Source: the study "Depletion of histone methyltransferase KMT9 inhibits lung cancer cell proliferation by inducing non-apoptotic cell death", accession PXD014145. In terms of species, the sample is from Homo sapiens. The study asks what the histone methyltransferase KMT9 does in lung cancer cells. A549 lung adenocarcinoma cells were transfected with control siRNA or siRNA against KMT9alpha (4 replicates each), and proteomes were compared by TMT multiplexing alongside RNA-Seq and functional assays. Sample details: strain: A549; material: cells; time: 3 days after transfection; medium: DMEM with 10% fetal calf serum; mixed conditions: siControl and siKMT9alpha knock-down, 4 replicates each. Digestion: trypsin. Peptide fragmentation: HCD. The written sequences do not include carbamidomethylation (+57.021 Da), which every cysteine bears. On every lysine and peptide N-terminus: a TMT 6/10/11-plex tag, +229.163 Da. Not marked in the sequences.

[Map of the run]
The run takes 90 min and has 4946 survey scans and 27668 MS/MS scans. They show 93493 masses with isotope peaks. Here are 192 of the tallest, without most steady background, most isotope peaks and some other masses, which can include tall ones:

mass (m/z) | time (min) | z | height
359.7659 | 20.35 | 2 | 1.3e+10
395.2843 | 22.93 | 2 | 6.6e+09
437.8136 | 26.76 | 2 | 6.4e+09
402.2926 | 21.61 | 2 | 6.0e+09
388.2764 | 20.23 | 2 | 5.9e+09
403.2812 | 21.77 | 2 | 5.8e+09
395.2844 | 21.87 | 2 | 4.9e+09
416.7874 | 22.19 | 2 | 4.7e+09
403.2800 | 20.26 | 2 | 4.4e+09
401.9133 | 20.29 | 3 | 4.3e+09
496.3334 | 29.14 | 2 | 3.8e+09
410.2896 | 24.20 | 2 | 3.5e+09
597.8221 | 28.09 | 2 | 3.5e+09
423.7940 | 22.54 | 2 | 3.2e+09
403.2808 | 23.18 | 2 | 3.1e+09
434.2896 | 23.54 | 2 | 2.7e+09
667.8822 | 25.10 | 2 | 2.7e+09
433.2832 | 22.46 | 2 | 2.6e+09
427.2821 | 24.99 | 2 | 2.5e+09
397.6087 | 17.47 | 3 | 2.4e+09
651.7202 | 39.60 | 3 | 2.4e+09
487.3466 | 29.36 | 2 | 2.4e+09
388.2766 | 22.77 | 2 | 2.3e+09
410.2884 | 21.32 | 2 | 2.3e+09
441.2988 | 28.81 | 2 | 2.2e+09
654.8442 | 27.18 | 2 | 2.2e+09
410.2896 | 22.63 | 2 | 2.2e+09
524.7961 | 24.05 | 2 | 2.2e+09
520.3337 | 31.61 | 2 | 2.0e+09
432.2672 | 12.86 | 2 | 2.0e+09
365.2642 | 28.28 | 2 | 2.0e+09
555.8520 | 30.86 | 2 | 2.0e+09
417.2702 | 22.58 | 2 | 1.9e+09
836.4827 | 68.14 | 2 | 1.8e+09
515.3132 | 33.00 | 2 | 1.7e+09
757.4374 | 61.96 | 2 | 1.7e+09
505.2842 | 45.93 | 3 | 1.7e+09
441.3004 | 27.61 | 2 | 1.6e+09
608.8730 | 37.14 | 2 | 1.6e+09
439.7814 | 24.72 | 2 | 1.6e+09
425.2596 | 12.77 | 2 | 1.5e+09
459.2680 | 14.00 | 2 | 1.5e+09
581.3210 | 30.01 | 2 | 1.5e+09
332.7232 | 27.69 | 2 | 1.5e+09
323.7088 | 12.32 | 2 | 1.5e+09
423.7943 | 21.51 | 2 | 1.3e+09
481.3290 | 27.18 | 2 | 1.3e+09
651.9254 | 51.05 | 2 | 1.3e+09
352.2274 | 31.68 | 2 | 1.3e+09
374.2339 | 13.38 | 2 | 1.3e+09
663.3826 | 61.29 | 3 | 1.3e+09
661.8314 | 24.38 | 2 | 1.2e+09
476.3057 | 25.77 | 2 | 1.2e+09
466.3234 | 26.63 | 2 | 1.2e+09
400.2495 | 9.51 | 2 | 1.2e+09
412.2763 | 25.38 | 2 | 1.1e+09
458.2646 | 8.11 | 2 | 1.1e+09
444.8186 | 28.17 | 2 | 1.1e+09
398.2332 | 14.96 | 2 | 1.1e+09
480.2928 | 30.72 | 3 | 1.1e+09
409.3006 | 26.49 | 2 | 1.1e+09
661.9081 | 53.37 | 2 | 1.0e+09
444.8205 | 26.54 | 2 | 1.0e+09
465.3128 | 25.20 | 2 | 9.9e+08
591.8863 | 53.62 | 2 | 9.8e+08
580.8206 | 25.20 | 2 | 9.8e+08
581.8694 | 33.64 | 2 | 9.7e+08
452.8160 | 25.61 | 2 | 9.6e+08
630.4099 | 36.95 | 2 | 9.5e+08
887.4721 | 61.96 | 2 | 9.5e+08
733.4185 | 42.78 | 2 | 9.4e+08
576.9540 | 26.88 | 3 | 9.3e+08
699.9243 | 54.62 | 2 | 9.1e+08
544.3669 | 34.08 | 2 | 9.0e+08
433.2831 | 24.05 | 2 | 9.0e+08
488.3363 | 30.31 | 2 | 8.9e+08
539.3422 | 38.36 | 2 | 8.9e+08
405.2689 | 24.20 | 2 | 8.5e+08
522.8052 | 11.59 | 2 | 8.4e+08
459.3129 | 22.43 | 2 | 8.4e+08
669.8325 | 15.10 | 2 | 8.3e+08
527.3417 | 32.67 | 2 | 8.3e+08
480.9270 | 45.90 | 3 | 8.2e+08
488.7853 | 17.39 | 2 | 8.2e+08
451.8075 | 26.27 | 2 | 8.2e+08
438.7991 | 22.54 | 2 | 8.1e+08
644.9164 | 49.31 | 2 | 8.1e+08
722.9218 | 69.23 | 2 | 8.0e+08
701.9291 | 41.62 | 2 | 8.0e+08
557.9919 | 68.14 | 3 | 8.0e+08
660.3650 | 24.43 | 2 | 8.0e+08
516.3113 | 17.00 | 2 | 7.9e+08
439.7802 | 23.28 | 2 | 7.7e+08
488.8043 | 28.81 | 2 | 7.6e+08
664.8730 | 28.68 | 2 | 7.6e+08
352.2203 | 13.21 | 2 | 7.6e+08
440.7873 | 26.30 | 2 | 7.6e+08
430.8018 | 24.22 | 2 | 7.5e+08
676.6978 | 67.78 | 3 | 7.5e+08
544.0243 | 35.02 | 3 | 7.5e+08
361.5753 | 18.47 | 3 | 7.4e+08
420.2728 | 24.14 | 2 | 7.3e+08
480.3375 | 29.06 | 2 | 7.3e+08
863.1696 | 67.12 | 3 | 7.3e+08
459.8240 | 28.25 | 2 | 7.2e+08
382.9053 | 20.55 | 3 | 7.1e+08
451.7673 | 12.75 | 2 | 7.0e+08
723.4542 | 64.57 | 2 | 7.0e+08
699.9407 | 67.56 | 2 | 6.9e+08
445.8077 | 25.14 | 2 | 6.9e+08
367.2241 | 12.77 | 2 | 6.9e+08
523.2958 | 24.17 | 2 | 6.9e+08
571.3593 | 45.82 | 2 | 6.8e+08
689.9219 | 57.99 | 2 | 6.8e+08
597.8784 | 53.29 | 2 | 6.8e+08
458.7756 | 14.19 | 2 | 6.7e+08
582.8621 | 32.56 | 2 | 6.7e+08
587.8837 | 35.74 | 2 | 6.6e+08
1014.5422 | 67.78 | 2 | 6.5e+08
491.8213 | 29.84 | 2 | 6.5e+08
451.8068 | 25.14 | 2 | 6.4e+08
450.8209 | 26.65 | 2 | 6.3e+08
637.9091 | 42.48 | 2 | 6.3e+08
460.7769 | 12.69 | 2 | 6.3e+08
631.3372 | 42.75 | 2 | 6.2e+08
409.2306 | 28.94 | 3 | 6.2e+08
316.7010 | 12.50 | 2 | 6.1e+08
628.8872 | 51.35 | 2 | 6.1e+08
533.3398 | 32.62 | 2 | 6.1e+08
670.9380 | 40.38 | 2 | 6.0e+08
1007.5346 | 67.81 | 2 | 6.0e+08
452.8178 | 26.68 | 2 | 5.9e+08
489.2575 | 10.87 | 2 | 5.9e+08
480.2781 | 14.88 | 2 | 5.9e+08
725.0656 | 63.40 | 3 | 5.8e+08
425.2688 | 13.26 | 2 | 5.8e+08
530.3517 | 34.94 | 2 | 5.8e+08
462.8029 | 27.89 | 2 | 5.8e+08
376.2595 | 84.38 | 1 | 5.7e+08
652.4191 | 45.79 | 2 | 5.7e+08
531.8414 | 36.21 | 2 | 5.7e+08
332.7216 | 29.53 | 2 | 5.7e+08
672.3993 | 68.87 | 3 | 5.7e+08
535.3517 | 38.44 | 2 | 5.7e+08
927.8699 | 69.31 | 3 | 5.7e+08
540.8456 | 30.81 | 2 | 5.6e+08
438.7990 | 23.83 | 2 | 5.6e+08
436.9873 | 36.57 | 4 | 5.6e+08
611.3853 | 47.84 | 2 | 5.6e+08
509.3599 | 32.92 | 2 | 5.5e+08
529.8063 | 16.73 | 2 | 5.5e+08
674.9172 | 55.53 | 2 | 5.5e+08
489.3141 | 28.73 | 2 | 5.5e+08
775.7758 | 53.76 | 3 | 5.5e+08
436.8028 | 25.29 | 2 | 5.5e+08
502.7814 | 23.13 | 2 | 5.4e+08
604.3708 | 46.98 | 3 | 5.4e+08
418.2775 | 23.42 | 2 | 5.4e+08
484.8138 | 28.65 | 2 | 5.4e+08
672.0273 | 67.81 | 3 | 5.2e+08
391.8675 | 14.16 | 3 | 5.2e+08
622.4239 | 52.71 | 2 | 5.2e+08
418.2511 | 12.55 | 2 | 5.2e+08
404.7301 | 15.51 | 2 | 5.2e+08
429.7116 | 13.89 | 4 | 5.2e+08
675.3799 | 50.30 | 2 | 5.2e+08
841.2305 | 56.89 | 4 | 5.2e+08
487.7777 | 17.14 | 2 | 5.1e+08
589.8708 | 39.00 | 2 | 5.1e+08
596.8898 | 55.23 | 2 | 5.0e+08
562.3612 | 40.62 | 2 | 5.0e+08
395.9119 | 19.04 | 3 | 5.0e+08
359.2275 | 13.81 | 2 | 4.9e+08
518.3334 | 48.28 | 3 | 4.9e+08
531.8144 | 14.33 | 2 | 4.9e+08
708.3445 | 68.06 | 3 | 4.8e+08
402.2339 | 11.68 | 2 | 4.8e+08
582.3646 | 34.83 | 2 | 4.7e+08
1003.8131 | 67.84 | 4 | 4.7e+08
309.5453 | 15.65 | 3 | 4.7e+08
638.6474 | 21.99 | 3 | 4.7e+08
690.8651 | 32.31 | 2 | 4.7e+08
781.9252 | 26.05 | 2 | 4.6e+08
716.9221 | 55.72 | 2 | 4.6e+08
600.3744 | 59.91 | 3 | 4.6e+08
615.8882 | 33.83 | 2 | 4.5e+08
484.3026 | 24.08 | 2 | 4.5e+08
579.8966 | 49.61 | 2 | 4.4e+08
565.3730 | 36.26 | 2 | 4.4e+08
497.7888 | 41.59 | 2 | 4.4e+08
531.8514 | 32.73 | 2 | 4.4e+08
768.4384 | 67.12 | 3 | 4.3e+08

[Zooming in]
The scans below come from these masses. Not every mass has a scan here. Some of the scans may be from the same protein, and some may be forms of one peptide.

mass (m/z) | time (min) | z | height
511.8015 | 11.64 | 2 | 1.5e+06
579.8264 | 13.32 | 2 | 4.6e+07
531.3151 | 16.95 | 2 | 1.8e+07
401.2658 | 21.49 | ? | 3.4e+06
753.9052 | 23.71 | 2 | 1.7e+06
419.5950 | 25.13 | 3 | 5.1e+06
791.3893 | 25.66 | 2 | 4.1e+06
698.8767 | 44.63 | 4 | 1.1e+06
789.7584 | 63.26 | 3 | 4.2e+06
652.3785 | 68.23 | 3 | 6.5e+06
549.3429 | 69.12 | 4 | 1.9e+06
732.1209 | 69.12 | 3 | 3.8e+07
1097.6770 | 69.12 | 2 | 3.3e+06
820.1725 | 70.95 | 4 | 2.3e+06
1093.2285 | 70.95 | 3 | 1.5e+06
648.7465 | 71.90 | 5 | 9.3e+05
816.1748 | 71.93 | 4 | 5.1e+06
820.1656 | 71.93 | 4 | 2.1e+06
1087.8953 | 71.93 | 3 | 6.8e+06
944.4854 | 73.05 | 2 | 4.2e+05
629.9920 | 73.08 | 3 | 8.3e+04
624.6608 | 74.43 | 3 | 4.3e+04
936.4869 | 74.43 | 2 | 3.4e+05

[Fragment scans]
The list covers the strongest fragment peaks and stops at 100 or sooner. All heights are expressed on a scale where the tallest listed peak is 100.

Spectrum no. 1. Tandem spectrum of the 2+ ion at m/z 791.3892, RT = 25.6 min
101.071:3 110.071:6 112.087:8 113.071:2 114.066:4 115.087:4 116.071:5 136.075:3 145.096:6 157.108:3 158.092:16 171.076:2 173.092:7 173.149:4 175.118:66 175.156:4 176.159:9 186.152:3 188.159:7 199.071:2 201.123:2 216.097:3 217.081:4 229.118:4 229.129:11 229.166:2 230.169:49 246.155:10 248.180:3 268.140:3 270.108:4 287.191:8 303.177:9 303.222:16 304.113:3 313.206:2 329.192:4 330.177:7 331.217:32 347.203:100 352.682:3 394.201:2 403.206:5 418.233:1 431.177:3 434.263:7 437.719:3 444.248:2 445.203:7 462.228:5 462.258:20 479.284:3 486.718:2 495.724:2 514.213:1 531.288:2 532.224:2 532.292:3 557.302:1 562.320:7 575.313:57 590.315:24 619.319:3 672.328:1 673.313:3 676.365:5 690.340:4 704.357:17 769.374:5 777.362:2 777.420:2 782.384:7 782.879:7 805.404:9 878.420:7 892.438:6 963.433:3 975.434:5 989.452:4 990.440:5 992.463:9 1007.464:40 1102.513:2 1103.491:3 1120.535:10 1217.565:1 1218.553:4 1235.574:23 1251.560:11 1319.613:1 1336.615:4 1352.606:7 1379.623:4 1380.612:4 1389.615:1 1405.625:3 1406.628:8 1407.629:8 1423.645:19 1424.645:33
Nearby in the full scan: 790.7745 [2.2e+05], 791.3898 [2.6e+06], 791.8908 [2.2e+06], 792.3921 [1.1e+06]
Best hit: TMQNTSDLDTAR - very high
From: Junction plakoglobin (JUP, P14923)
Explained peaks:
- 101.071: imm. Q
- 112.087: imm. R-NH3
- 145.096: int. TA-CO
- 157.108: y1-H2O
- 158.092: y1-NH3
- 173.092: int. TA
- 175.118: y1
- 199.071: int. DT-H2O
- 201.123: int. DL-CO
- 216.097: int. NT
- 217.081: int. DT
- 229.118: int. DL
- 229.129: y2-NH3
- 230.169: intact tag
- 246.155: y2
- 303.222: a1
- 304.113: int. TSD
- 329.192: y3-H2O
- 330.177: y3-NH3
- 331.217: b1
- 347.203: y3
- 431.177: int. SDLD
- 434.263: a2
- 444.248: b2-H2O
- 445.203: y4-NH3
- 462.228: y4
- 462.258: b2
- 557.302: y5-H2O
- 562.320: a3
- 575.313: y5
- 590.315: b3
- 672.328: y6-H2O
- 673.313: y6-NH3
- 676.365: a4
- 690.340: y6
- 704.357: b4
- 782.384: parent-H2O++
- 782.879: parent-NH3++
- 805.404: b5
- 878.420: y8
- 892.438: b6
- 975.434: y9-NH3
- 989.452: b7-H2O
- 990.440: b7-NH3
- 992.463: y9
- 1007.464: b7
- 1102.513: y10-H2O
- 1103.491: y10-NH3
- 1217.565: b9-H2O
- 1218.553: b9-NH3
- 1235.574: b9
- 1251.560: y11
- 1336.615: b10

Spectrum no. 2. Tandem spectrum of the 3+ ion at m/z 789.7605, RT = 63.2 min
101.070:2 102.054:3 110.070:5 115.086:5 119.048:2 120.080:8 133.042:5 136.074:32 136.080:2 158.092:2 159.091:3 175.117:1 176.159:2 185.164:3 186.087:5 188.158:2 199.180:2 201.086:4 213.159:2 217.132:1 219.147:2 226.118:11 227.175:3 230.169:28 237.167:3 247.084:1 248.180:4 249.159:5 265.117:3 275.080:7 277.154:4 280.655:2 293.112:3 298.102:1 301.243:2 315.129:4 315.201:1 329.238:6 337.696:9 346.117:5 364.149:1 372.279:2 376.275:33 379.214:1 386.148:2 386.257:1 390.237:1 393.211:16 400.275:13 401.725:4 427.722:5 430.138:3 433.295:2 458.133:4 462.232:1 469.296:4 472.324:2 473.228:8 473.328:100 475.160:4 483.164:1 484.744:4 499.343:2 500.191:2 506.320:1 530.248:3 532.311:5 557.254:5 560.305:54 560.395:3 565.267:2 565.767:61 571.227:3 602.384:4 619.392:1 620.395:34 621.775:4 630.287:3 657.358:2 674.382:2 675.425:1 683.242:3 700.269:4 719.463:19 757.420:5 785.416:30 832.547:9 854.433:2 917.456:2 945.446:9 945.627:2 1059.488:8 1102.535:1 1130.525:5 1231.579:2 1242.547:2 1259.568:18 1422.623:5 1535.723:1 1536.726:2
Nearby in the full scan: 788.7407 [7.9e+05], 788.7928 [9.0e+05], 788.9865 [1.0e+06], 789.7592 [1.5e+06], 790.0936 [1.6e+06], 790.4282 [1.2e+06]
Best hit: VACPQCNAEYLIVFPK - very high
From: E3 ubiquitin-protein ligase MARCHF5 (MARCHF5, Q9NX47)
Explained peaks:
- 101.070: imm. Q
- 102.054: imm. E
- 120.080: imm. F
- 133.042: imm. C(cam)
- 136.074: imm. Y
- 158.092: int. NA-CO
- 185.164: int. IV-CO
- 186.087: int. NA
- 199.180: int. LI-CO
- 201.086: int. AE
- 213.159: int. IV
- 226.118: int. PQ
- 227.175: int. LI
- 230.169: intact tag
- 237.167: y2++
- 247.084: int. CN-CO
- 249.159: int. YL-CO
- 265.117: int. EY-CO
- 275.080: int. CN
- 277.154: int. YL
- 293.112: int. EY
- 301.243: a1
- 315.129: int. NAE
- 329.238: b1
- 346.117: int. CNA
- 364.149: int. AEY
- 372.279: a2
- 376.275: y1
- 386.148: int. CPQ
- 390.237: int. YLI
- 400.275: b2
- 473.328: y2
- 475.160: int. CNAE
- 500.191: int. PQCN
- 532.311: a3
- 560.305: b3
- 571.227: int. PQCNA
- 602.384: y3-H2O
- 620.395: y3
- 657.358: b4
- 700.269: int. PQCNAE
- 719.463: y4
- 757.420: a5
- 785.416: b5
- 832.547: y5
- 917.456: a6
- 945.446: b6
- 945.627: y6
- 1059.488: b7
- 1102.535: a8
- 1130.525: b8
- 1231.579: a9
- 1242.547: b9-NH3
- 1259.568: b9
- 1422.623: b10
- 1535.723: b11
- 1536.726: b11 13C

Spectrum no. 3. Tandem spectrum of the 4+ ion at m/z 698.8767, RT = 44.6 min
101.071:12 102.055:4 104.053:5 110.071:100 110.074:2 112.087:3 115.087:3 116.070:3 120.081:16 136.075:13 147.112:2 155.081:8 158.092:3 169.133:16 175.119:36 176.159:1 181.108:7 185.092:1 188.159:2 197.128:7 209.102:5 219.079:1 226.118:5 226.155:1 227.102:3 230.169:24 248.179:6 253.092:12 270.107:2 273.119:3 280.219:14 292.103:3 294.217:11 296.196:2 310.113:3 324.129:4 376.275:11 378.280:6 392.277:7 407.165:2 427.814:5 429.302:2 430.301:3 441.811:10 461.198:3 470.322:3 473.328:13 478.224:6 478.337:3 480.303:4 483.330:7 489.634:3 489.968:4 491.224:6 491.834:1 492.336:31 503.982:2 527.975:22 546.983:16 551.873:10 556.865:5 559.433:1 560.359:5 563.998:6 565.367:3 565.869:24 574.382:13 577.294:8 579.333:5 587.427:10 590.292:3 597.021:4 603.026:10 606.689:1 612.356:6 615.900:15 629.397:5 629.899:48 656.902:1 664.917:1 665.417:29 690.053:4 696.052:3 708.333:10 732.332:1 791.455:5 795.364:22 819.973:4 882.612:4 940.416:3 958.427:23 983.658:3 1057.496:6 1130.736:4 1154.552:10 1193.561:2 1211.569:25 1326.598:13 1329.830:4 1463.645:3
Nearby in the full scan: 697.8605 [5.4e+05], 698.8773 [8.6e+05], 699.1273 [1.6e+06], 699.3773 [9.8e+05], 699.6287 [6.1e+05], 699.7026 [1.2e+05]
Best hit: KPVVTFQAHDGPVYSMVSTDR - very high
From: THO complex subunit 6 (THOC6, Q86W42)
Explained peaks:
- 101.071: imm. Q
- 104.053: imm. M
- 110.071: imm. H
- 112.087: imm. R-NH3
- 120.081: imm. F
- 136.075: imm. Y
- 155.081: int. GP
- 158.092: y1-NH3
- 169.133: int. PV-CO
- 175.119: y1
- 181.108: int. AH-CO
- 197.128: int. PV
- 209.102: int. AH
- 219.079: int. SM
- 230.169: intact tag
- 253.092: int. HD
- 270.107: int. DGP
- 273.119: y2-NH3
- 294.217: b1++
- 296.196: int. PVV
- 310.113: int. HDG
- 324.129: int. AHD
- 392.277: b3++
- 407.165: int. HDGP
- 441.811: b4++
- 461.198: y4-NH3
- 478.224: y4
- 483.330: b5-H2O++
- 489.634: b9+++
- 489.968: b9+++ 13C
- 492.336: b5++
- 527.975: b10+++
- 546.983: b11+++
- 556.865: b6-H2O++
- 559.433: a1
- 565.869: b6++
- 577.294: y5
- 579.333: b12+++
- 587.427: b1
- 612.356: b13+++
- 629.899: b7++
- 656.902: b8-NH3++
- 665.417: b8++
- 708.333: y6
- 732.332: y13++
- 791.455: b10++
- 795.364: y7
- 819.973: b11++
- 882.612: b4
- 940.416: y8-H2O
- 958.427: y8
- 983.658: b5
- 1057.496: y9
- 1130.736: b6
- 1154.552: y10
- 1193.561: y11-H2O
- 1211.569: y11
- 1326.598: y12
- 1329.830: b8
- 1463.645: y13

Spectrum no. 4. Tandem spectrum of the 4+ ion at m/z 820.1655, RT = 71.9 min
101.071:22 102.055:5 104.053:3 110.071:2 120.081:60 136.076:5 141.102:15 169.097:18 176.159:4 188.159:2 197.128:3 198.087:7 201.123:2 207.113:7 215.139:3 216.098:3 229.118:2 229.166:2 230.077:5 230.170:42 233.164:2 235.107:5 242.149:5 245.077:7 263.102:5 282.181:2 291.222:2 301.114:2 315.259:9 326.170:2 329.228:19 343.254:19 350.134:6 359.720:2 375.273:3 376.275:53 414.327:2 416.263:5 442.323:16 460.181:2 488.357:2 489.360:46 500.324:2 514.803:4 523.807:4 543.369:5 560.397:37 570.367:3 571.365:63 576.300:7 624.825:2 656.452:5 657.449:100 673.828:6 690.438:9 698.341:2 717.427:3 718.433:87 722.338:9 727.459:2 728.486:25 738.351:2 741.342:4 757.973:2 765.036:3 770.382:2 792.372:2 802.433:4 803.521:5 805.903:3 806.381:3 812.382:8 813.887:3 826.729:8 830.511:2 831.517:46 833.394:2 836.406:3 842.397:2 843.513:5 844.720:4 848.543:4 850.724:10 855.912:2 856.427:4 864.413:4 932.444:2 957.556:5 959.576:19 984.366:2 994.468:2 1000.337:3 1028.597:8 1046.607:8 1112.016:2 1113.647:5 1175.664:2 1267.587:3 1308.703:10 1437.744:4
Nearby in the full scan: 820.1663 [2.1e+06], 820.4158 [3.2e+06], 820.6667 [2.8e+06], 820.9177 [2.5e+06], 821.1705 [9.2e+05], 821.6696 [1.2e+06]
Best hit: IVEFLQSFDEITAMTGDGVNDAPALK plus a calcium ion in place of two protons (+37.947 Da), site not determined - high
From: Sarcoplasmic/endoplasmic reticulum calcium ATPase 2 (ATP2A2, P16615)
Explained peaks:
- 101.071: imm. Q
- 102.055: imm. E
- 104.053: imm. M
- 120.081: imm. F
- 141.102: int. AP-CO
- 169.097: int. AP
- 197.128: int. IT-H2O
- 198.087: int. QS-H2O
- 201.123: int. VE-CO
- 207.113: int. SF-CO
- 215.139: int. IT
- 216.098: int. QS
- 229.118: int. VE
- 230.077: int. ND
- 230.170: intact tag
- 235.107: int. SF
- 242.149: int. LQ
- 245.077: int. DE
- 263.102: int. FD
- 282.181: int. PAL
- 301.114: int. NDA
- 315.259: a1
- 329.228: y4++
- 343.254: b1
- 350.134: int. SFD
- 376.275: y1
- 414.327: a2
- 442.323: b2
- 489.360: y2
- 543.369: a3
- 560.397: y3
- 571.365: b3
- 657.449: y4
- 690.438: a4
- 718.433: b4
- 728.486: y5
- 803.521: a5
- 813.887: y14++
- 831.517: b5
- 843.513: y6
- 864.413: y15++
- 957.556: y7
- 959.576: b6
- 1028.597: b7-H2O
- 1046.607: b7
- 1113.647: y9
- 1175.664: b8-H2O
- 1308.703: b9
- 1437.744: b10

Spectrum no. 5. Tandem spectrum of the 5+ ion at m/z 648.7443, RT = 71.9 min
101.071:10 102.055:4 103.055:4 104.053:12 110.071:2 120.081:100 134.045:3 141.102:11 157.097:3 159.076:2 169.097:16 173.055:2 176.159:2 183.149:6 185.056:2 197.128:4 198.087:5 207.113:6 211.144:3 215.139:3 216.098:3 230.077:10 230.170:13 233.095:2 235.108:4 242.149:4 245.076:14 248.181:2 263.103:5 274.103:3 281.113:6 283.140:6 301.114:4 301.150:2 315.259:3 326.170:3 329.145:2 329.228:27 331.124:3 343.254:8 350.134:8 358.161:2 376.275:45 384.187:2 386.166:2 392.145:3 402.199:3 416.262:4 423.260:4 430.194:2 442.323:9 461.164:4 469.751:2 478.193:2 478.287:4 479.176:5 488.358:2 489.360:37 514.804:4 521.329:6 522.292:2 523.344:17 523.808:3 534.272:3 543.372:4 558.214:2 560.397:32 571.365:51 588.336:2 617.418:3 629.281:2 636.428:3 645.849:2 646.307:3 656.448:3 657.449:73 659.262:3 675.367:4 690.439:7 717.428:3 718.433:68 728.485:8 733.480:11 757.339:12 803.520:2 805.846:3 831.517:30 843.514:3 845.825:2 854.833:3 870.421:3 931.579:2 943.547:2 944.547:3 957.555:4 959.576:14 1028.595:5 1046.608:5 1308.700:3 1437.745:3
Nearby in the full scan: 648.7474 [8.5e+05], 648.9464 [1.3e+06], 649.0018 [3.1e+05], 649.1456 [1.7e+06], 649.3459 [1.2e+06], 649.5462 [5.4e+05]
Compared with scan 4, the neutral mass is about 37.95 Da lighter. Recurring here: that scan's y1, y2, y3, y4, y4++, y5, y6 and y7.
Best hit: IVEFLQSFDEITAMTGDGVNDAPALK - very high
From: Sarcoplasmic/endoplasmic reticulum calcium ATPase 2 (ATP2A2, P16615)
Explained peaks:
- 101.071: imm. Q
- 102.055: imm. E
- 104.053: imm. M
- 120.081: imm. F
- 141.102: int. AP-CO
- 157.097: int. GV
- 159.076: int. TG
- 169.097: int. AP
- 173.055: int. GD
- 197.128: int. IT-H2O
- 198.087: int. QS-H2O
- 207.113: int. SF-CO
- 215.139: int. IT
- 216.098: int. QS
- 230.077: int. ND
- 230.170: intact tag
- 233.095: int. MT
- 235.108: int. SF
- 242.149: int. LQ
- 245.076: int. DE
- 263.103: int. FD
- 274.103: int. TGD
- 301.114: int. NDA
- 315.259: a1
- 329.145: int. VND
- 329.228: y4++
- 331.124: int. TGDG
- 343.254: b1
- 350.134: int. SFD
- 358.161: int. DEI
- 376.275: y1
- 386.166: int. DGVN
- 392.145: int. FDE
- 442.323: b2
- 478.193: int. QSFD
- 479.176: int. SFDE
- 489.360: y2
- 543.372: a3
- 560.397: y3
- 571.365: b3
- 657.449: y4
- 690.439: a4
- 718.433: b4
- 728.485: y5
- 803.520: a5
- 831.517: b5
- 843.514: y6
- 931.579: a6
- 957.555: y7
- 959.576: b6
- 1028.595: b7-H2O
- 1046.608: b7
- 1308.700: b9
- 1437.745: b10

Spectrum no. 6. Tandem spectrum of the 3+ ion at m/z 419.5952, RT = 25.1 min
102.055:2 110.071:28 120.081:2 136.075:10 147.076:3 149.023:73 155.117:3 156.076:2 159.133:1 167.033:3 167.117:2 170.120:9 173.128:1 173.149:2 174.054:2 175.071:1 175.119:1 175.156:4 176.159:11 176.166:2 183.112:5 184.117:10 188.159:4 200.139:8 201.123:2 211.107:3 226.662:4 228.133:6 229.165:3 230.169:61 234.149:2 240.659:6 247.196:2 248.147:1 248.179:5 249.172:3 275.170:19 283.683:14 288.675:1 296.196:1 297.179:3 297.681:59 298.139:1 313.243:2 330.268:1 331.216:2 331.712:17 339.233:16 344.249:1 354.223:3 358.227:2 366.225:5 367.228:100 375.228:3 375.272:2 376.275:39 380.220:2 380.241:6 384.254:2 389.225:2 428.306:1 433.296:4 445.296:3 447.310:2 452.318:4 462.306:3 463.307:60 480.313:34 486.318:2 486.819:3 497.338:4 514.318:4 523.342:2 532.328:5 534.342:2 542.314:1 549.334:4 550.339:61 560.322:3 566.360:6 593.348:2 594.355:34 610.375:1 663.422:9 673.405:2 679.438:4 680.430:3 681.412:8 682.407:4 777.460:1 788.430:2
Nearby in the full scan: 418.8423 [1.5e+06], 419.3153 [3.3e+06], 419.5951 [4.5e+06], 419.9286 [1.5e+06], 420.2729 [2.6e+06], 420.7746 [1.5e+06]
Best hit: HLNLSSK - very high
From: Rho GTPase-activating protein 26 (ARHGAP26, Q9UNA1)
Explained peaks:
- 110.071: imm. H
- 147.076: int. SS-CO
- 173.128: int. LS-CO
- 175.071: int. SS
- 183.112: int. LS-H2O
- 184.117: b1++
- 200.139: int. LN-CO
- 201.123: int. LS
- 228.133: int. LN
- 230.169: intact tag
- 240.659: b2++
- 288.675: b3-H2O++
- 297.681: b3++
- 339.233: a1
- 354.223: b4++
- 367.228: b1
- 376.275: y1
- 389.225: b5-NH3++
- 445.296: y2-H2O
- 452.318: a2
- 462.306: b2-H2O
- 463.307: y2
- 480.313: b2
- 532.328: y3-H2O
- 550.339: y3
- 566.360: a3
- 594.355: b3
- 663.422: y4
- 777.460: y5

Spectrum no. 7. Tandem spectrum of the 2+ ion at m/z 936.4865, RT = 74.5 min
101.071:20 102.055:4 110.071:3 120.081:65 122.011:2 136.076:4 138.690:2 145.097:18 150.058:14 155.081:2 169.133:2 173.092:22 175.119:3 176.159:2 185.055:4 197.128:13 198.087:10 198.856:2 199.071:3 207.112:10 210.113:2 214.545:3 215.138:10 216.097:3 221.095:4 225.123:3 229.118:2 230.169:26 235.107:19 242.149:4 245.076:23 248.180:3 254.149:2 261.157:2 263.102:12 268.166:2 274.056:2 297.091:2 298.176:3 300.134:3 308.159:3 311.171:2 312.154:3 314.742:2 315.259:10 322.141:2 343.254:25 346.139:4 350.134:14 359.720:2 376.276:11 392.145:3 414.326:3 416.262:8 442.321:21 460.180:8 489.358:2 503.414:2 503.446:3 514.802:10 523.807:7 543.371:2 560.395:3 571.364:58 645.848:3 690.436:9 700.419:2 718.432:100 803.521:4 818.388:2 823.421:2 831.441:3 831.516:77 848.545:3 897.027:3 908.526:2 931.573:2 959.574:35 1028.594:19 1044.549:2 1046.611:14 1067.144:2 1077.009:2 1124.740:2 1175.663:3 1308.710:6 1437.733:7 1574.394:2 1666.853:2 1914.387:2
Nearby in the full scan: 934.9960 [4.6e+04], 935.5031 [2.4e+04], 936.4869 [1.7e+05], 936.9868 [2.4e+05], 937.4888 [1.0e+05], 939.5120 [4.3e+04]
Against scan 5, this peptide measures about 1367.73 Da lighter. Recurring here: that scan's b2, b3, b4, b5, b6, b7, b9 and b10.
Best hit: IVEFLQSFDEITAM - very high
From: Sarcoplasmic/endoplasmic reticulum calcium ATPase 2 (ATP2A2, P16615)
Explained peaks:
- 101.071: imm. Q
- 102.055: imm. E
- 120.081: imm. F
- 145.097: int. TA-CO
- 150.058: y1
- 155.081: int. TA-H2O
- 173.092: int. TA
- 197.128: int. IT-H2O
- 198.087: int. QS-H2O
- 207.112: int. SF-CO
- 215.138: int. IT
- 216.097: int. QS
- 221.095: y2
- 229.118: int. VE
- 230.169: intact tag
- 235.107: int. SF
- 242.149: int. LQ
- 245.076: int. DE
- 261.157: int. FL
- 263.102: int. FD
- 315.259: a1
- 322.141: y3
- 343.254: b1
- 350.134: int. SFD
- 392.145: int. FDE
- 414.326: a2
- 442.321: b2
- 543.371: a3
- 571.364: b3
- 690.436: a4
- 700.419: b4-H2O
- 718.432: b4
- 803.521: a5
- 831.516: b5
- 959.574: b6
- 1028.594: b7-H2O
- 1046.611: b7
- 1175.663: b8-H2O
- 1308.710: b9
- 1437.733: b10

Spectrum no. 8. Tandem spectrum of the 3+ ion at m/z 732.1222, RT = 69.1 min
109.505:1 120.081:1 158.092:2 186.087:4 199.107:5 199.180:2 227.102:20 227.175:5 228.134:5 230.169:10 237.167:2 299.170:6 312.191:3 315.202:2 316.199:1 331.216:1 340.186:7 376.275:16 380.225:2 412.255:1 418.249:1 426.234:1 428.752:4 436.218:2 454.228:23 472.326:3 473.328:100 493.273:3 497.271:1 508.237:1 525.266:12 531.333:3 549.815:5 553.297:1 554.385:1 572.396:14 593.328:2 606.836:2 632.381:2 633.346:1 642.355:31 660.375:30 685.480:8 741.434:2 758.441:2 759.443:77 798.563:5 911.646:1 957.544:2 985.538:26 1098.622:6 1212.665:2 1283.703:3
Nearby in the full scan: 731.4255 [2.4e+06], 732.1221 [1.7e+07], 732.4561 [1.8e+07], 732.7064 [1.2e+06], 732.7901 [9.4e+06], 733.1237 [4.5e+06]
Best hit: TSLEVPEINALLLVPK - very high
From: THO complex subunit 6 (THOC6, Q86W42)
Explained peaks:
- 158.092: int. NA-CO
- 186.087: int. NA
- 199.107: int. PE-CO
- 199.180: int. LL-CO
- 227.102: int. PE
- 227.175: int. LL
- 228.134: int. IN
- 230.169: intact tag
- 237.167: y2++
- 299.170: int. INA
- 331.216: b1
- 340.186: int. PEI
- 376.275: y1
- 412.255: int. INAL
- 418.249: b2
- 454.228: int. PEIN
- 473.328: y2
- 525.266: int. PEINA
- 531.333: b3
- 554.385: y3-H2O
- 572.396: y3
- 632.381: a4
- 660.375: b4
- 685.480: y4
- 741.434: b5-H2O
- 759.443: b5
- 798.563: y5
- 911.646: y6
- 957.544: a7
- 985.538: b7
- 1098.622: b8
- 1212.665: b9
- 1283.703: b10

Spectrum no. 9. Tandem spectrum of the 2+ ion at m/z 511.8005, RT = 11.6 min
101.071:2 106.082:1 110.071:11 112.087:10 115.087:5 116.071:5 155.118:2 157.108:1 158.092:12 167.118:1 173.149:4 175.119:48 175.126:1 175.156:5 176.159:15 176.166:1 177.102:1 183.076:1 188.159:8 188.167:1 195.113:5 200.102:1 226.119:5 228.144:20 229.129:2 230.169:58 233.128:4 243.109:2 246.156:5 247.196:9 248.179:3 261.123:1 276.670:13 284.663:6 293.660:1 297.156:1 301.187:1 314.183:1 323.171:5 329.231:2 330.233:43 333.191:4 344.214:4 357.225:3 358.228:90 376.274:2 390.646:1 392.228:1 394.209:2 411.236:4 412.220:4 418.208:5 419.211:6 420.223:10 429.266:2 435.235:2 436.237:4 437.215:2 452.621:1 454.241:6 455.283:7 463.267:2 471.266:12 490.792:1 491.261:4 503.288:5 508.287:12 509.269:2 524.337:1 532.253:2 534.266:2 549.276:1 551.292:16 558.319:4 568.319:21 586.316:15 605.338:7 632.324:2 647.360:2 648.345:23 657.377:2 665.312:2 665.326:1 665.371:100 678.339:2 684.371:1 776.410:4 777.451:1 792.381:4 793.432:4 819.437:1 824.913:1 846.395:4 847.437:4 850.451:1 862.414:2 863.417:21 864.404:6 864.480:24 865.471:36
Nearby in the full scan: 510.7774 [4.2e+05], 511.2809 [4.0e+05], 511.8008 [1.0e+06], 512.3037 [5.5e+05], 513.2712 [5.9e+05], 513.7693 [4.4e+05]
Best hit: QPPPQAR - high
From: MARVEL domain-containing protein 1 (MARVELD1, Q9BSK0)
Explained peaks:
- 101.071: imm. Q
- 112.087: imm. R-NH3
- 157.108: y1-H2O
- 158.092: y1-NH3
- 167.118: int. PP-CO
- 175.119: y1
- 195.113: int. PP
- 200.102: int. QA
- 226.119: int. PQ
- 228.144: y2-H2O
- 229.129: y2-NH3
- 230.169: intact tag
- 246.156: y2
- 284.663: y5++
- 297.156: int. PQA
- 323.171: int. PPQ
- 330.233: a1
- 333.191: y6++
- 358.228: b1
- 394.209: int. PPQA
- 420.223: int. PPPQ
- 454.241: y4-NH3
- 455.283: b2
- 471.266: y4
- 491.261: int. PPPQA
- 503.288: parent-NH3++
- 524.337: a3
- 551.292: y5-NH3
- 568.319: y5
- 648.345: y6-NH3
- 665.371: y6
- 777.451: b5

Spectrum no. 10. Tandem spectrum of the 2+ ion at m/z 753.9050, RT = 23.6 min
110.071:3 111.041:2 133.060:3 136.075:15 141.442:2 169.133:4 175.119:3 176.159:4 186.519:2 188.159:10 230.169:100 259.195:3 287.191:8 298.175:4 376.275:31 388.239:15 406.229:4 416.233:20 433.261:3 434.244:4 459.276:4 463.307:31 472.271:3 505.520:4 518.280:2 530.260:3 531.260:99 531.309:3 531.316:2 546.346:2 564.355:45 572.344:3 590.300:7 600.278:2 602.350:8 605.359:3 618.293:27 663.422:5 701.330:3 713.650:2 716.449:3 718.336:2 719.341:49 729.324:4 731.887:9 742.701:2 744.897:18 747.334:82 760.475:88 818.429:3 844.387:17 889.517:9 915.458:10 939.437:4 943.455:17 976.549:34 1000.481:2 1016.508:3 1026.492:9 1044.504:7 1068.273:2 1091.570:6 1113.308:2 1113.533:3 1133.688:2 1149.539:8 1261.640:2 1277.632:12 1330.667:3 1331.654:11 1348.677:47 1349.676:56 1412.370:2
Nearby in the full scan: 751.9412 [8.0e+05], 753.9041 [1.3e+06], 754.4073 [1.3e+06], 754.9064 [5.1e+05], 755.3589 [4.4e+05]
Best hit: GEDSEPVTSK - very high
From: Protein enabled homolog (ENAH, Q8N8S7)
Explained peaks:
- 230.169: intact tag
- 259.195: a1
- 287.191: b1
- 298.175: int. PVT
- 376.275: y1
- 388.239: a2
- 416.233: b2
- 463.307: y2
- 531.260: b3
- 546.346: y3-H2O
- 564.355: y3
- 590.300: a4
- 600.278: b4-H2O
- 618.293: b4
- 663.422: y4
- 719.341: a5
- 729.324: b5-H2O
- 744.897: parent-H2O++
- 747.334: b5
- 760.475: y5
- 844.387: b6
- 889.517: y6
- 915.458: a7
- 943.455: b7
- 976.549: y7
- 1016.508: a8
- 1026.492: b8-H2O
- 1044.504: b8
- 1091.570: y8
- 1113.533: b9-H2O

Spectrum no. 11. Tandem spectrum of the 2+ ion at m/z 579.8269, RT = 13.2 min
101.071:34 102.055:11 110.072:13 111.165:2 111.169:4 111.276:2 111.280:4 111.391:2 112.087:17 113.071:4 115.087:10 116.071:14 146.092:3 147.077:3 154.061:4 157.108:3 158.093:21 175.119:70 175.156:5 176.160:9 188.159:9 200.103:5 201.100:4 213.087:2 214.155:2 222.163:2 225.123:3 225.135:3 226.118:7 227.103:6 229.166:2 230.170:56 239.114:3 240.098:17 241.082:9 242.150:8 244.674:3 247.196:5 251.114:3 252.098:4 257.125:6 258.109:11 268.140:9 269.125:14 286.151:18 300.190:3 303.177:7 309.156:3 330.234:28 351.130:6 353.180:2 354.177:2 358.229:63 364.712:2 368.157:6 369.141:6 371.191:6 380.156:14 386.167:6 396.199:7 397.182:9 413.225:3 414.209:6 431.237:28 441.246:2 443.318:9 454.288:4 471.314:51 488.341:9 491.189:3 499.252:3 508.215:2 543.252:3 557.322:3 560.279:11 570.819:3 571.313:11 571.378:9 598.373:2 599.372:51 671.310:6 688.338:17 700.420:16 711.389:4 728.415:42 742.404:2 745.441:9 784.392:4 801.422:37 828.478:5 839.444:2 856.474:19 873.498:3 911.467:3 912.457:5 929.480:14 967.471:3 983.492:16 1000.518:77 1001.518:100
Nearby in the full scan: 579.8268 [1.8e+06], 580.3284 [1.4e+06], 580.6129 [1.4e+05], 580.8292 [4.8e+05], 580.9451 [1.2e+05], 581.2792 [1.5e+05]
Best hit: QLQEQQR - very high
From: Protein enabled homolog (ENAH, Q8N8S7)
Explained peaks:
- 101.071: imm. Q
- 102.055: imm. E
- 112.087: imm. R-NH3
- 157.108: y1-H2O
- 158.093: y1-NH3
- 175.119: y1
- 214.155: int. LQ-CO
- 230.170: intact tag
- 240.098: int. QE-H2O
- 242.150: int. LQ
- 257.125: int. QQ
- 258.109: int. QE
- 286.151: y2-NH3
- 303.177: y2
- 330.234: a1
- 353.180: int. LQE-H2O
- 358.229: b1
- 368.157: int. QEQ-H2O
- 371.191: int. LQE
- 386.167: int. QEQ
- 413.225: y3-H2O
- 414.209: y3-NH3
- 431.237: y3
- 443.318: a2
- 454.288: b2-NH3
- 471.314: b2
- 499.252: int. LQEQ
- 543.252: y4-NH3
- 560.279: y4
- 570.819: parent-H2O++
- 571.313: parent-NH3++
- 571.378: a3
- 599.372: b3
- 671.310: y5-NH3
- 688.338: y5
- 700.420: a4
- 711.389: b4-NH3
- 728.415: b4
- 784.392: y6-NH3
- 801.422: y6
- 828.478: a5
- 839.444: b5-NH3
- 856.474: b5

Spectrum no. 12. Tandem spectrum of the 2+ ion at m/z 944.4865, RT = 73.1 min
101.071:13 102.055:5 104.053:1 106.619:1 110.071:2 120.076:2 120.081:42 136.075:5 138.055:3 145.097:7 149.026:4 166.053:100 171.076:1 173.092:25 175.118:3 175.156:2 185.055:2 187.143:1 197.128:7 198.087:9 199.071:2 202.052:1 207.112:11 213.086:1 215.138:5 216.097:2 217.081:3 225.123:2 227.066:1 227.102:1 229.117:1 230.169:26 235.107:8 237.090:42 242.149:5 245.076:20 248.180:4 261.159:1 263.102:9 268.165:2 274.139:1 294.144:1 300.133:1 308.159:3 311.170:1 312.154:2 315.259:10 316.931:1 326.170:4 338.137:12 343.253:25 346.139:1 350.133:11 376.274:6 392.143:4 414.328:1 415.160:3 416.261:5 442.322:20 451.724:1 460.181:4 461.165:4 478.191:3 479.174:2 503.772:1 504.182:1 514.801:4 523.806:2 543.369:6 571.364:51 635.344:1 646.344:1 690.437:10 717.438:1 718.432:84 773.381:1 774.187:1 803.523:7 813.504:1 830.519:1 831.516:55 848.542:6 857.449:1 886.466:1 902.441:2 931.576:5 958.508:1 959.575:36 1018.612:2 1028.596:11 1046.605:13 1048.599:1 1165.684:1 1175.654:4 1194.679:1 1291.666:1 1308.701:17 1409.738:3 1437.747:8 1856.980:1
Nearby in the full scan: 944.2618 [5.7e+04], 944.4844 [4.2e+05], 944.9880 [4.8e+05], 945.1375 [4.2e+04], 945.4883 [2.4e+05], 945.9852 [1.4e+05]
Against scan 7, this peptide measures about 16.00 Da heavier. Recurring here: scan 7's b2, b3, b4, b5, b6, b7, b9 and b10. Shifted by that mass: scan 7's y1 to 166.053, y2 to 237.090, y3 to 338.137.
Best hit: IVEFLQSFDEITAM[+15.9949] - very high
From: Sarcoplasmic/endoplasmic reticulum calcium ATPase 2 (ATP2A2, P16615)
Explained peaks:
- 101.071: imm. Q
- 102.055: imm. E
- 104.053: imm. M
- 120.081: imm. F
- 166.053: y1
- 173.092: y2-CH4SO
- 187.143: int. IT-CO
- 197.128: int. IT-H2O
- 198.087: int. QS-H2O
- 207.112: int. SF-CO
- 215.138: int. IT
- 216.097: int. QS
- 217.081: int. DE-CO
- 227.066: int. DE-H2O
- 229.117: int. VE
- 230.169: intact tag
- 235.107: int. SF
- 237.090: y2
- 242.149: int. LQ
- 245.076: int. DE
- 261.159: int. FL
- 263.102: int. FD
- 274.139: y3-CH4SO
- 315.259: a1
- 338.137: y3
- 343.253: b1
- 350.133: int. SFD
- 392.143: int. FDE
- 414.328: a2
- 442.322: b2
- 478.191: int. QSFD
- 479.174: int. SFDE
- 543.369: a3
- 571.364: b3
- 690.437: a4
- 718.432: b4
- 803.523: a5
- 813.504: b5-H2O
- 831.516: b5
- 931.576: a6
- 959.575: b6
- 1018.612: a7
- 1028.596: b7-H2O
- 1046.605: b7
- 1175.654: b8-H2O
- 1291.666: b9-NH3
- 1308.701: b9
- 1437.747: b10

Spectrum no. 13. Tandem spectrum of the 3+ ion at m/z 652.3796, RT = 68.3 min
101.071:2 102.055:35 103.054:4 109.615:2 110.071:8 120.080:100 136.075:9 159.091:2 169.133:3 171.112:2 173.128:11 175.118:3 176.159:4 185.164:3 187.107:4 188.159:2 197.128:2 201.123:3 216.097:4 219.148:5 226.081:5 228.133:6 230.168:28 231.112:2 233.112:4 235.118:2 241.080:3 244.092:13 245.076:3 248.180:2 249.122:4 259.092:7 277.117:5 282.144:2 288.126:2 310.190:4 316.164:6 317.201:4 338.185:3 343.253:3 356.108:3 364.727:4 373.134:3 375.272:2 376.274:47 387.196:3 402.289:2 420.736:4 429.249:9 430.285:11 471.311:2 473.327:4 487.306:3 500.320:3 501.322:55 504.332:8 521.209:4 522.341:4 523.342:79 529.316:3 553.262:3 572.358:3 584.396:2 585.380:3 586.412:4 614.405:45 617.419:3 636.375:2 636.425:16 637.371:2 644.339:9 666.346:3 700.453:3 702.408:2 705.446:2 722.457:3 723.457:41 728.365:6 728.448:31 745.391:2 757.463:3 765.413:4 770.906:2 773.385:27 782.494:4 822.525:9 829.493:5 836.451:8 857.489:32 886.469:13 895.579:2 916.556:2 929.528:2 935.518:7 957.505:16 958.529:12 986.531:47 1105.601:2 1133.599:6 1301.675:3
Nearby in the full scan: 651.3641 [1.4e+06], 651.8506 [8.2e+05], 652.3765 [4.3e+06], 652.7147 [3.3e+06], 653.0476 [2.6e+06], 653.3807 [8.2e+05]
Best hit: SLAINEEFVSIFK - very high
From: Conserved oligomeric Golgi complex subunit 6 (COG6, Q9Y2V7)
Explained peaks:
- 102.055: imm. E
- 120.080: imm. F
- 173.128: int. SI-CO
- 187.107: int. VS
- 201.123: int. SI
- 216.097: int. NE-CO
- 226.081: int. NE-H2O
- 228.133: int. IN
- 230.168: intact tag
- 241.080: int. EE-H2O
- 244.092: int. NE
- 249.122: int. EF-CO
- 259.092: int. EE
- 277.117: int. EF
- 317.201: b1
- 373.134: int. NEE
- 376.274: y1
- 402.289: a2
- 430.285: b2
- 473.327: a3
- 501.322: b3
- 523.342: y2
- 586.412: a4
- 614.405: b4
- 636.425: y3
- 700.453: a5
- 705.446: y4-H2O
- 723.457: y4
- 728.448: b5
- 822.525: y5
- 829.493: a6
- 857.489: b6
- 986.531: b7
- 1105.601: a8
- 1133.599: b8

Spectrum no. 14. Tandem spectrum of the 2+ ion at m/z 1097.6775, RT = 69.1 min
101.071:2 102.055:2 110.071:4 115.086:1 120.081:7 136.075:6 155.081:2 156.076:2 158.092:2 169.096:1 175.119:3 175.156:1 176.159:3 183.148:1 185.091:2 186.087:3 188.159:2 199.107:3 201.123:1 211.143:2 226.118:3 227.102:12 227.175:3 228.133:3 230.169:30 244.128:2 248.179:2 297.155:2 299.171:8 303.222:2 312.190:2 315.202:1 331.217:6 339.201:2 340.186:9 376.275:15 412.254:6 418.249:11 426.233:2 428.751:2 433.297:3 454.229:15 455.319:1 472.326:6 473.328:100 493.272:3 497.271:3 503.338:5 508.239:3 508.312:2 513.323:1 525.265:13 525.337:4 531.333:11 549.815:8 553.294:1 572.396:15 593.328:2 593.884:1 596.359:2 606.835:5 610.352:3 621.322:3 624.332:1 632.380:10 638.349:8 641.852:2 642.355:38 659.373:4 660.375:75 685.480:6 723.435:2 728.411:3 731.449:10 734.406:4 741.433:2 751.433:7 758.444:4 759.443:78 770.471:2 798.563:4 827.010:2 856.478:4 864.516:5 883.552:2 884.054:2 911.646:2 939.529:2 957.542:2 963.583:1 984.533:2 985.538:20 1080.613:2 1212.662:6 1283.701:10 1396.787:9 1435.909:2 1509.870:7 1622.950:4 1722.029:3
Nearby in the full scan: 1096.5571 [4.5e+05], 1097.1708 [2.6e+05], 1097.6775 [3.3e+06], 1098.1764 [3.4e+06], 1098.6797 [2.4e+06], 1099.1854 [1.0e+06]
The same neutral mass as scan 8, in a different charge state and at about the same time. Shared peaks include that scan's b9, b10, y1, y2, y3, y4, y5 and y6.
Best hit: TSLEVPEINALLLVPK - very high
From: THO complex subunit 6 (THOC6, Q86W42)
Explained peaks:
- 102.055: imm. E
- 158.092: int. NA-CO
- 186.087: int. NA
- 199.107: int. PE-CO
- 201.123: int. SL
- 227.102: int. PE
- 227.175: int. LL
- 228.133: int. IN
- 230.169: intact tag
- 299.171: int. INA
- 303.222: a1
- 331.217: b1
- 340.186: int. PEI
- 376.275: y1
- 412.254: int. INAL
- 418.249: b2
- 454.229: int. PEIN
- 455.319: y2-H2O
- 473.328: y2
- 503.338: a3
- 513.323: b3-H2O
- 525.265: int. PEINA
- 531.333: b3
- 572.396: y3
- 632.380: a4
- 638.349: int. PEINAL
- 660.375: b4
- 685.480: y4
- 731.449: a5
- 741.433: b5-H2O
- 759.443: b5
- 798.563: y5
- 911.646: y6
- 957.542: a7
- 985.538: b7
- 1080.613: b8-H2O
- 1212.662: b9
- 1283.701: b10
- 1396.787: b11
- 1435.909: y11
- 1509.870: b12
- 1622.950: b13
- 1722.029: b14

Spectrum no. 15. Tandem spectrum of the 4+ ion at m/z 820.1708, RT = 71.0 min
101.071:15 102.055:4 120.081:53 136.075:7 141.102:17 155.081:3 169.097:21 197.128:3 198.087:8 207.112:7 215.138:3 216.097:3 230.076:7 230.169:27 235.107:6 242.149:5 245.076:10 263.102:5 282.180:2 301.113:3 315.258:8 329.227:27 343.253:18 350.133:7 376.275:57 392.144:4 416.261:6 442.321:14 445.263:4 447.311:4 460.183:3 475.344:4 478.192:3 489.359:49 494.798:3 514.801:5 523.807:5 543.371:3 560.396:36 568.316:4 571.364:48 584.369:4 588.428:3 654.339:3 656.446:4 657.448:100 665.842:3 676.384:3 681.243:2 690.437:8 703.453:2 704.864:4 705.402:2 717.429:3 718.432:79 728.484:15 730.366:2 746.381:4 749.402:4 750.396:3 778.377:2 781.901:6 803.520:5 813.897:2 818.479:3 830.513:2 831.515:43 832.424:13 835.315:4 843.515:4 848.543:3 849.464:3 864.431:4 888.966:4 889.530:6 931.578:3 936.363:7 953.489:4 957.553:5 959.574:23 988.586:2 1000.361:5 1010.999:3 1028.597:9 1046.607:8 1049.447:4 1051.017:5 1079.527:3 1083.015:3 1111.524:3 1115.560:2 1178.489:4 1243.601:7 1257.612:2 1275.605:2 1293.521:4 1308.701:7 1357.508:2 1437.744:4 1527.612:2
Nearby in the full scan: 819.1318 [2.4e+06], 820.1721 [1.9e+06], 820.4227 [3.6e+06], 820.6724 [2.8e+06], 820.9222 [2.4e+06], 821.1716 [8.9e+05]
Against scan 5, this peptide measures about 37.97 Da heavier. The peaks in common include that scan's y1, y2, y3, y4, y4++, y5, y6 and y7.
Best hit: IVEFLQSFDEITAM[+15.9949]TGDGVNDAPALK + a sodium ion in place of a proton (+21.982 Da) (site open) - high
From: Sarcoplasmic/endoplasmic reticulum calcium ATPase 2 (ATP2A2, P16615)
Explained peaks:
- 101.071: imm. Q
- 102.055: imm. E
- 120.081: imm. F
- 141.102: int. AP-CO
- 169.097: int. AP
- 197.128: int. IT-H2O
- 198.087: int. QS-H2O
- 207.112: int. SF-CO
- 215.138: int. IT
- 216.097: int. QS
- 230.076: int. ND
- 230.169: intact tag
- 235.107: int. SF
- 242.149: int. LQ
- 245.076: int. DE
- 263.102: int. FD
- 282.180: int. PAL
- 301.113: int. NDA
- 315.258: a1
- 329.227: y4++
- 343.253: b1
- 350.133: int. SFD
- 376.275: y1
- 392.144: int. FDE
- 442.321: b2
- 478.192: int. QSFD
- 489.359: y2
- 543.371: a3
- 560.396: y3
- 571.364: b3
- 654.339: y11++
- 657.448: y4
- 690.437: a4
- 704.864: y12++
- 718.432: b4
- 728.484: y5
- 746.381: y13-CH4SO++
- 778.377: y13++
- 781.901: y14-CH4SO++
- 803.520: a5
- 813.897: y14++
- 831.515: b5
- 832.424: y15-CH4SO++
- 843.515: y6
- 864.431: y15++
- 931.578: a6
- 957.553: y7
- 959.574: b6
- 1028.597: b7-H2O
- 1046.607: b7
- 1308.701: b9
- 1437.744: b10

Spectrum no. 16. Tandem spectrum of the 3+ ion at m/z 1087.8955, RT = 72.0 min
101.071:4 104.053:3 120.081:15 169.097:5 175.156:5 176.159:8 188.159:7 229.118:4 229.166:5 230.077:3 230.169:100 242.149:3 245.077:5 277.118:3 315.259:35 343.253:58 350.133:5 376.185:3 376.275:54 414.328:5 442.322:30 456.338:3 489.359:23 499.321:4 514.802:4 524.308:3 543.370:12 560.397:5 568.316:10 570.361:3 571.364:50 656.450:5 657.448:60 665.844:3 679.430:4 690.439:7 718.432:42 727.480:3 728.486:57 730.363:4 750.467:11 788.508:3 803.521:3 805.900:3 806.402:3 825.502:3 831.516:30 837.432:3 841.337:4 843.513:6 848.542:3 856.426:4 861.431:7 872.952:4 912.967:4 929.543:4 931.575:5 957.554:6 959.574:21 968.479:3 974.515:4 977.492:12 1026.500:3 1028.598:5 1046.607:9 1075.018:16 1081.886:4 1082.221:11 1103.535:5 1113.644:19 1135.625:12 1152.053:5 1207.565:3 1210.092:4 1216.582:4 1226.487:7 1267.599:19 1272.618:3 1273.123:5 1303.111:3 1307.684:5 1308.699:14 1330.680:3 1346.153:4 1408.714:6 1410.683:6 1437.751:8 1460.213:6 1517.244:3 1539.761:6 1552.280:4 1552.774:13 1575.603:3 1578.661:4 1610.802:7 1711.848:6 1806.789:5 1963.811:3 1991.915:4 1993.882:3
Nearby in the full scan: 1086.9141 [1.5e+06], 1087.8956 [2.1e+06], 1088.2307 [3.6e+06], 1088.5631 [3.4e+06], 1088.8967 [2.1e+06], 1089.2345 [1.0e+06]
Relative to scan 15, the neutral mass is about 15.99 Da lighter. Shared peaks include that scan's b10, y1, y2, y3, y4, y5, y6 and y7. Moved by the same mass, divided by the ion's charge: that scan's y14++ to 805.900, y15++ to 856.426.
Best hit: IVEFLQSFDEITAMTGDGVNDAPALK and a sodium ion in place of a proton (+21.982 Da), position not fixed by the fragments - high
From: Sarcoplasmic/endoplasmic reticulum calcium ATPase 2 (ATP2A2, P16615)
Explained peaks:
- 101.071: imm. Q
- 104.053: imm. M
- 120.081: imm. F
- 169.097: int. AP
- 229.118: int. VE
- 230.077: int. ND
- 230.169: intact tag
- 242.149: int. LQ
- 245.077: int. DE
- 277.118: int. EF
- 315.259: a1
- 343.253: b1
- 350.133: int. SFD
- 376.185: int. VEF
- 376.275: y1
- 414.328: a2
- 442.322: b2
- 489.359: y2
- 543.370: a3
- 560.397: y3
- 571.364: b3
- 657.448: y4
- 690.439: a4
- 718.432: b4
- 728.486: y5
- 803.521: a5
- 805.900: y14++
- 806.402: y14++ 13C
- 825.502: y6-H2O
- 831.516: b5
- 843.513: y6
- 856.426: y15++
- 912.967: y16++
- 931.575: a6
- 957.554: y7
- 959.574: b6
- 968.479: y17-H2O++
- 977.492: y17++
- 1028.598: b7-H2O
- 1046.607: b7
- 1081.886: parent-H2O+++
- 1082.221: parent-NH3+++
- 1113.644: y9
- 1152.053: y20++
- 1207.565: y21-NH3++
- 1272.618: y22++
- 1273.123: y22++ 13C
- 1307.684: y11
- 1308.699: b9
- 1346.153: y23++
- 1408.714: y12
- 1410.683: y24++
- 1437.751: b10
- 1460.213: y25++
- 1539.761: y13
- 1610.802: y14
- 1711.848: y15

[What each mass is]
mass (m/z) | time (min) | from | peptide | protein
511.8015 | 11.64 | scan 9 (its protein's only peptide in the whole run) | QPPPQAR | MARVELD1 (rests on one peptide)
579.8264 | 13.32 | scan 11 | QLQEQQR | ENAH
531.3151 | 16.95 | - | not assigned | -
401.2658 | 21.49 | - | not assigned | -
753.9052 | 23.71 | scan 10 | GEDSEPVTSK | ENAH
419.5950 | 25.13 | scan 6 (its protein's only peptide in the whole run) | HLNLSSK | ARHGAP26 (rests on one peptide)
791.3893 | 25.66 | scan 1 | TMQNTSDLDTAR | JUP
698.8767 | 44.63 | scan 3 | KPVVTFQAHDGPVYSMVSTDR | THOC6
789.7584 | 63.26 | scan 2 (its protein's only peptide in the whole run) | VACPQCNAEYLIVFPK | MARCHF5 (rests on one peptide)
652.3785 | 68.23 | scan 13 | SLAINEEFVSIFK | COG6
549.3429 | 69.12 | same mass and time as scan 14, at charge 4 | TSLEVPEINALLLVPK | THOC6
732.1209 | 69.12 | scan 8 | TSLEVPEINALLLVPK | THOC6
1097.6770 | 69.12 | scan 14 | TSLEVPEINALLLVPK | THOC6
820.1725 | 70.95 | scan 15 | IVEFLQSFDEITAM[+15.9949]TGDGVNDAPALK, carrying a sodium ion in place of a proton (+21.982 Da) at an undetermined site | ATP2A2
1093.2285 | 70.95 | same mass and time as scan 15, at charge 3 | IVEFLQSFDEITAM[+15.9949]TGDGVNDAPALK + a sodium ion in place of a proton (+21.982 Da) (site open) | ATP2A2
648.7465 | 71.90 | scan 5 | IVEFLQSFDEITAMTGDGVNDAPALK | ATP2A2
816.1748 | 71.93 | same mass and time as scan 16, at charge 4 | IVEFLQSFDEITAMTGDGVNDAPALK, carrying a sodium ion in place of a proton (+21.982 Da) at an undetermined site | ATP2A2
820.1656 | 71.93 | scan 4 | IVEFLQSFDEITAMTGDGVNDAPALK and a calcium ion in place of two protons (+37.947 Da), position not fixed by the fragments | ATP2A2
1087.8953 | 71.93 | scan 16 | IVEFLQSFDEITAMTGDGVNDAPALK, carrying a sodium ion in place of a proton (+21.982 Da) at an undetermined site | ATP2A2
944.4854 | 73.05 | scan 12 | IVEFLQSFDEITAM[+15.9949] | ATP2A2
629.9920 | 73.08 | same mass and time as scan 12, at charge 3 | IVEFLQSFDEITAM[+15.9949] | ATP2A2
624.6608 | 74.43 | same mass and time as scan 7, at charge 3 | IVEFLQSFDEITAM | ATP2A2
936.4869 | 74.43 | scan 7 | IVEFLQSFDEITAM | ATP2A2

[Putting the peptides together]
- Scans 3, 8 and 14: 2 peptides of THO complex subunit 6 (THOC6, Q86W42). These scans cover residues 67-87 and 122-137 of its 341 residues.
- Scans 4, 5, 7, 12, 15 and 16: 2 peptides of Sarcoplasmic/endoplasmic reticulum calcium ATPase 2 (ATP2A2, P16615). These scans cover residues 686-711 of its 1042 residues.
- Scans 10 and 11: 2 peptides of Protein enabled homolog (ENAH, Q8N8S7). These scans cover residues 146-152 and 474-483 of its 591 residues.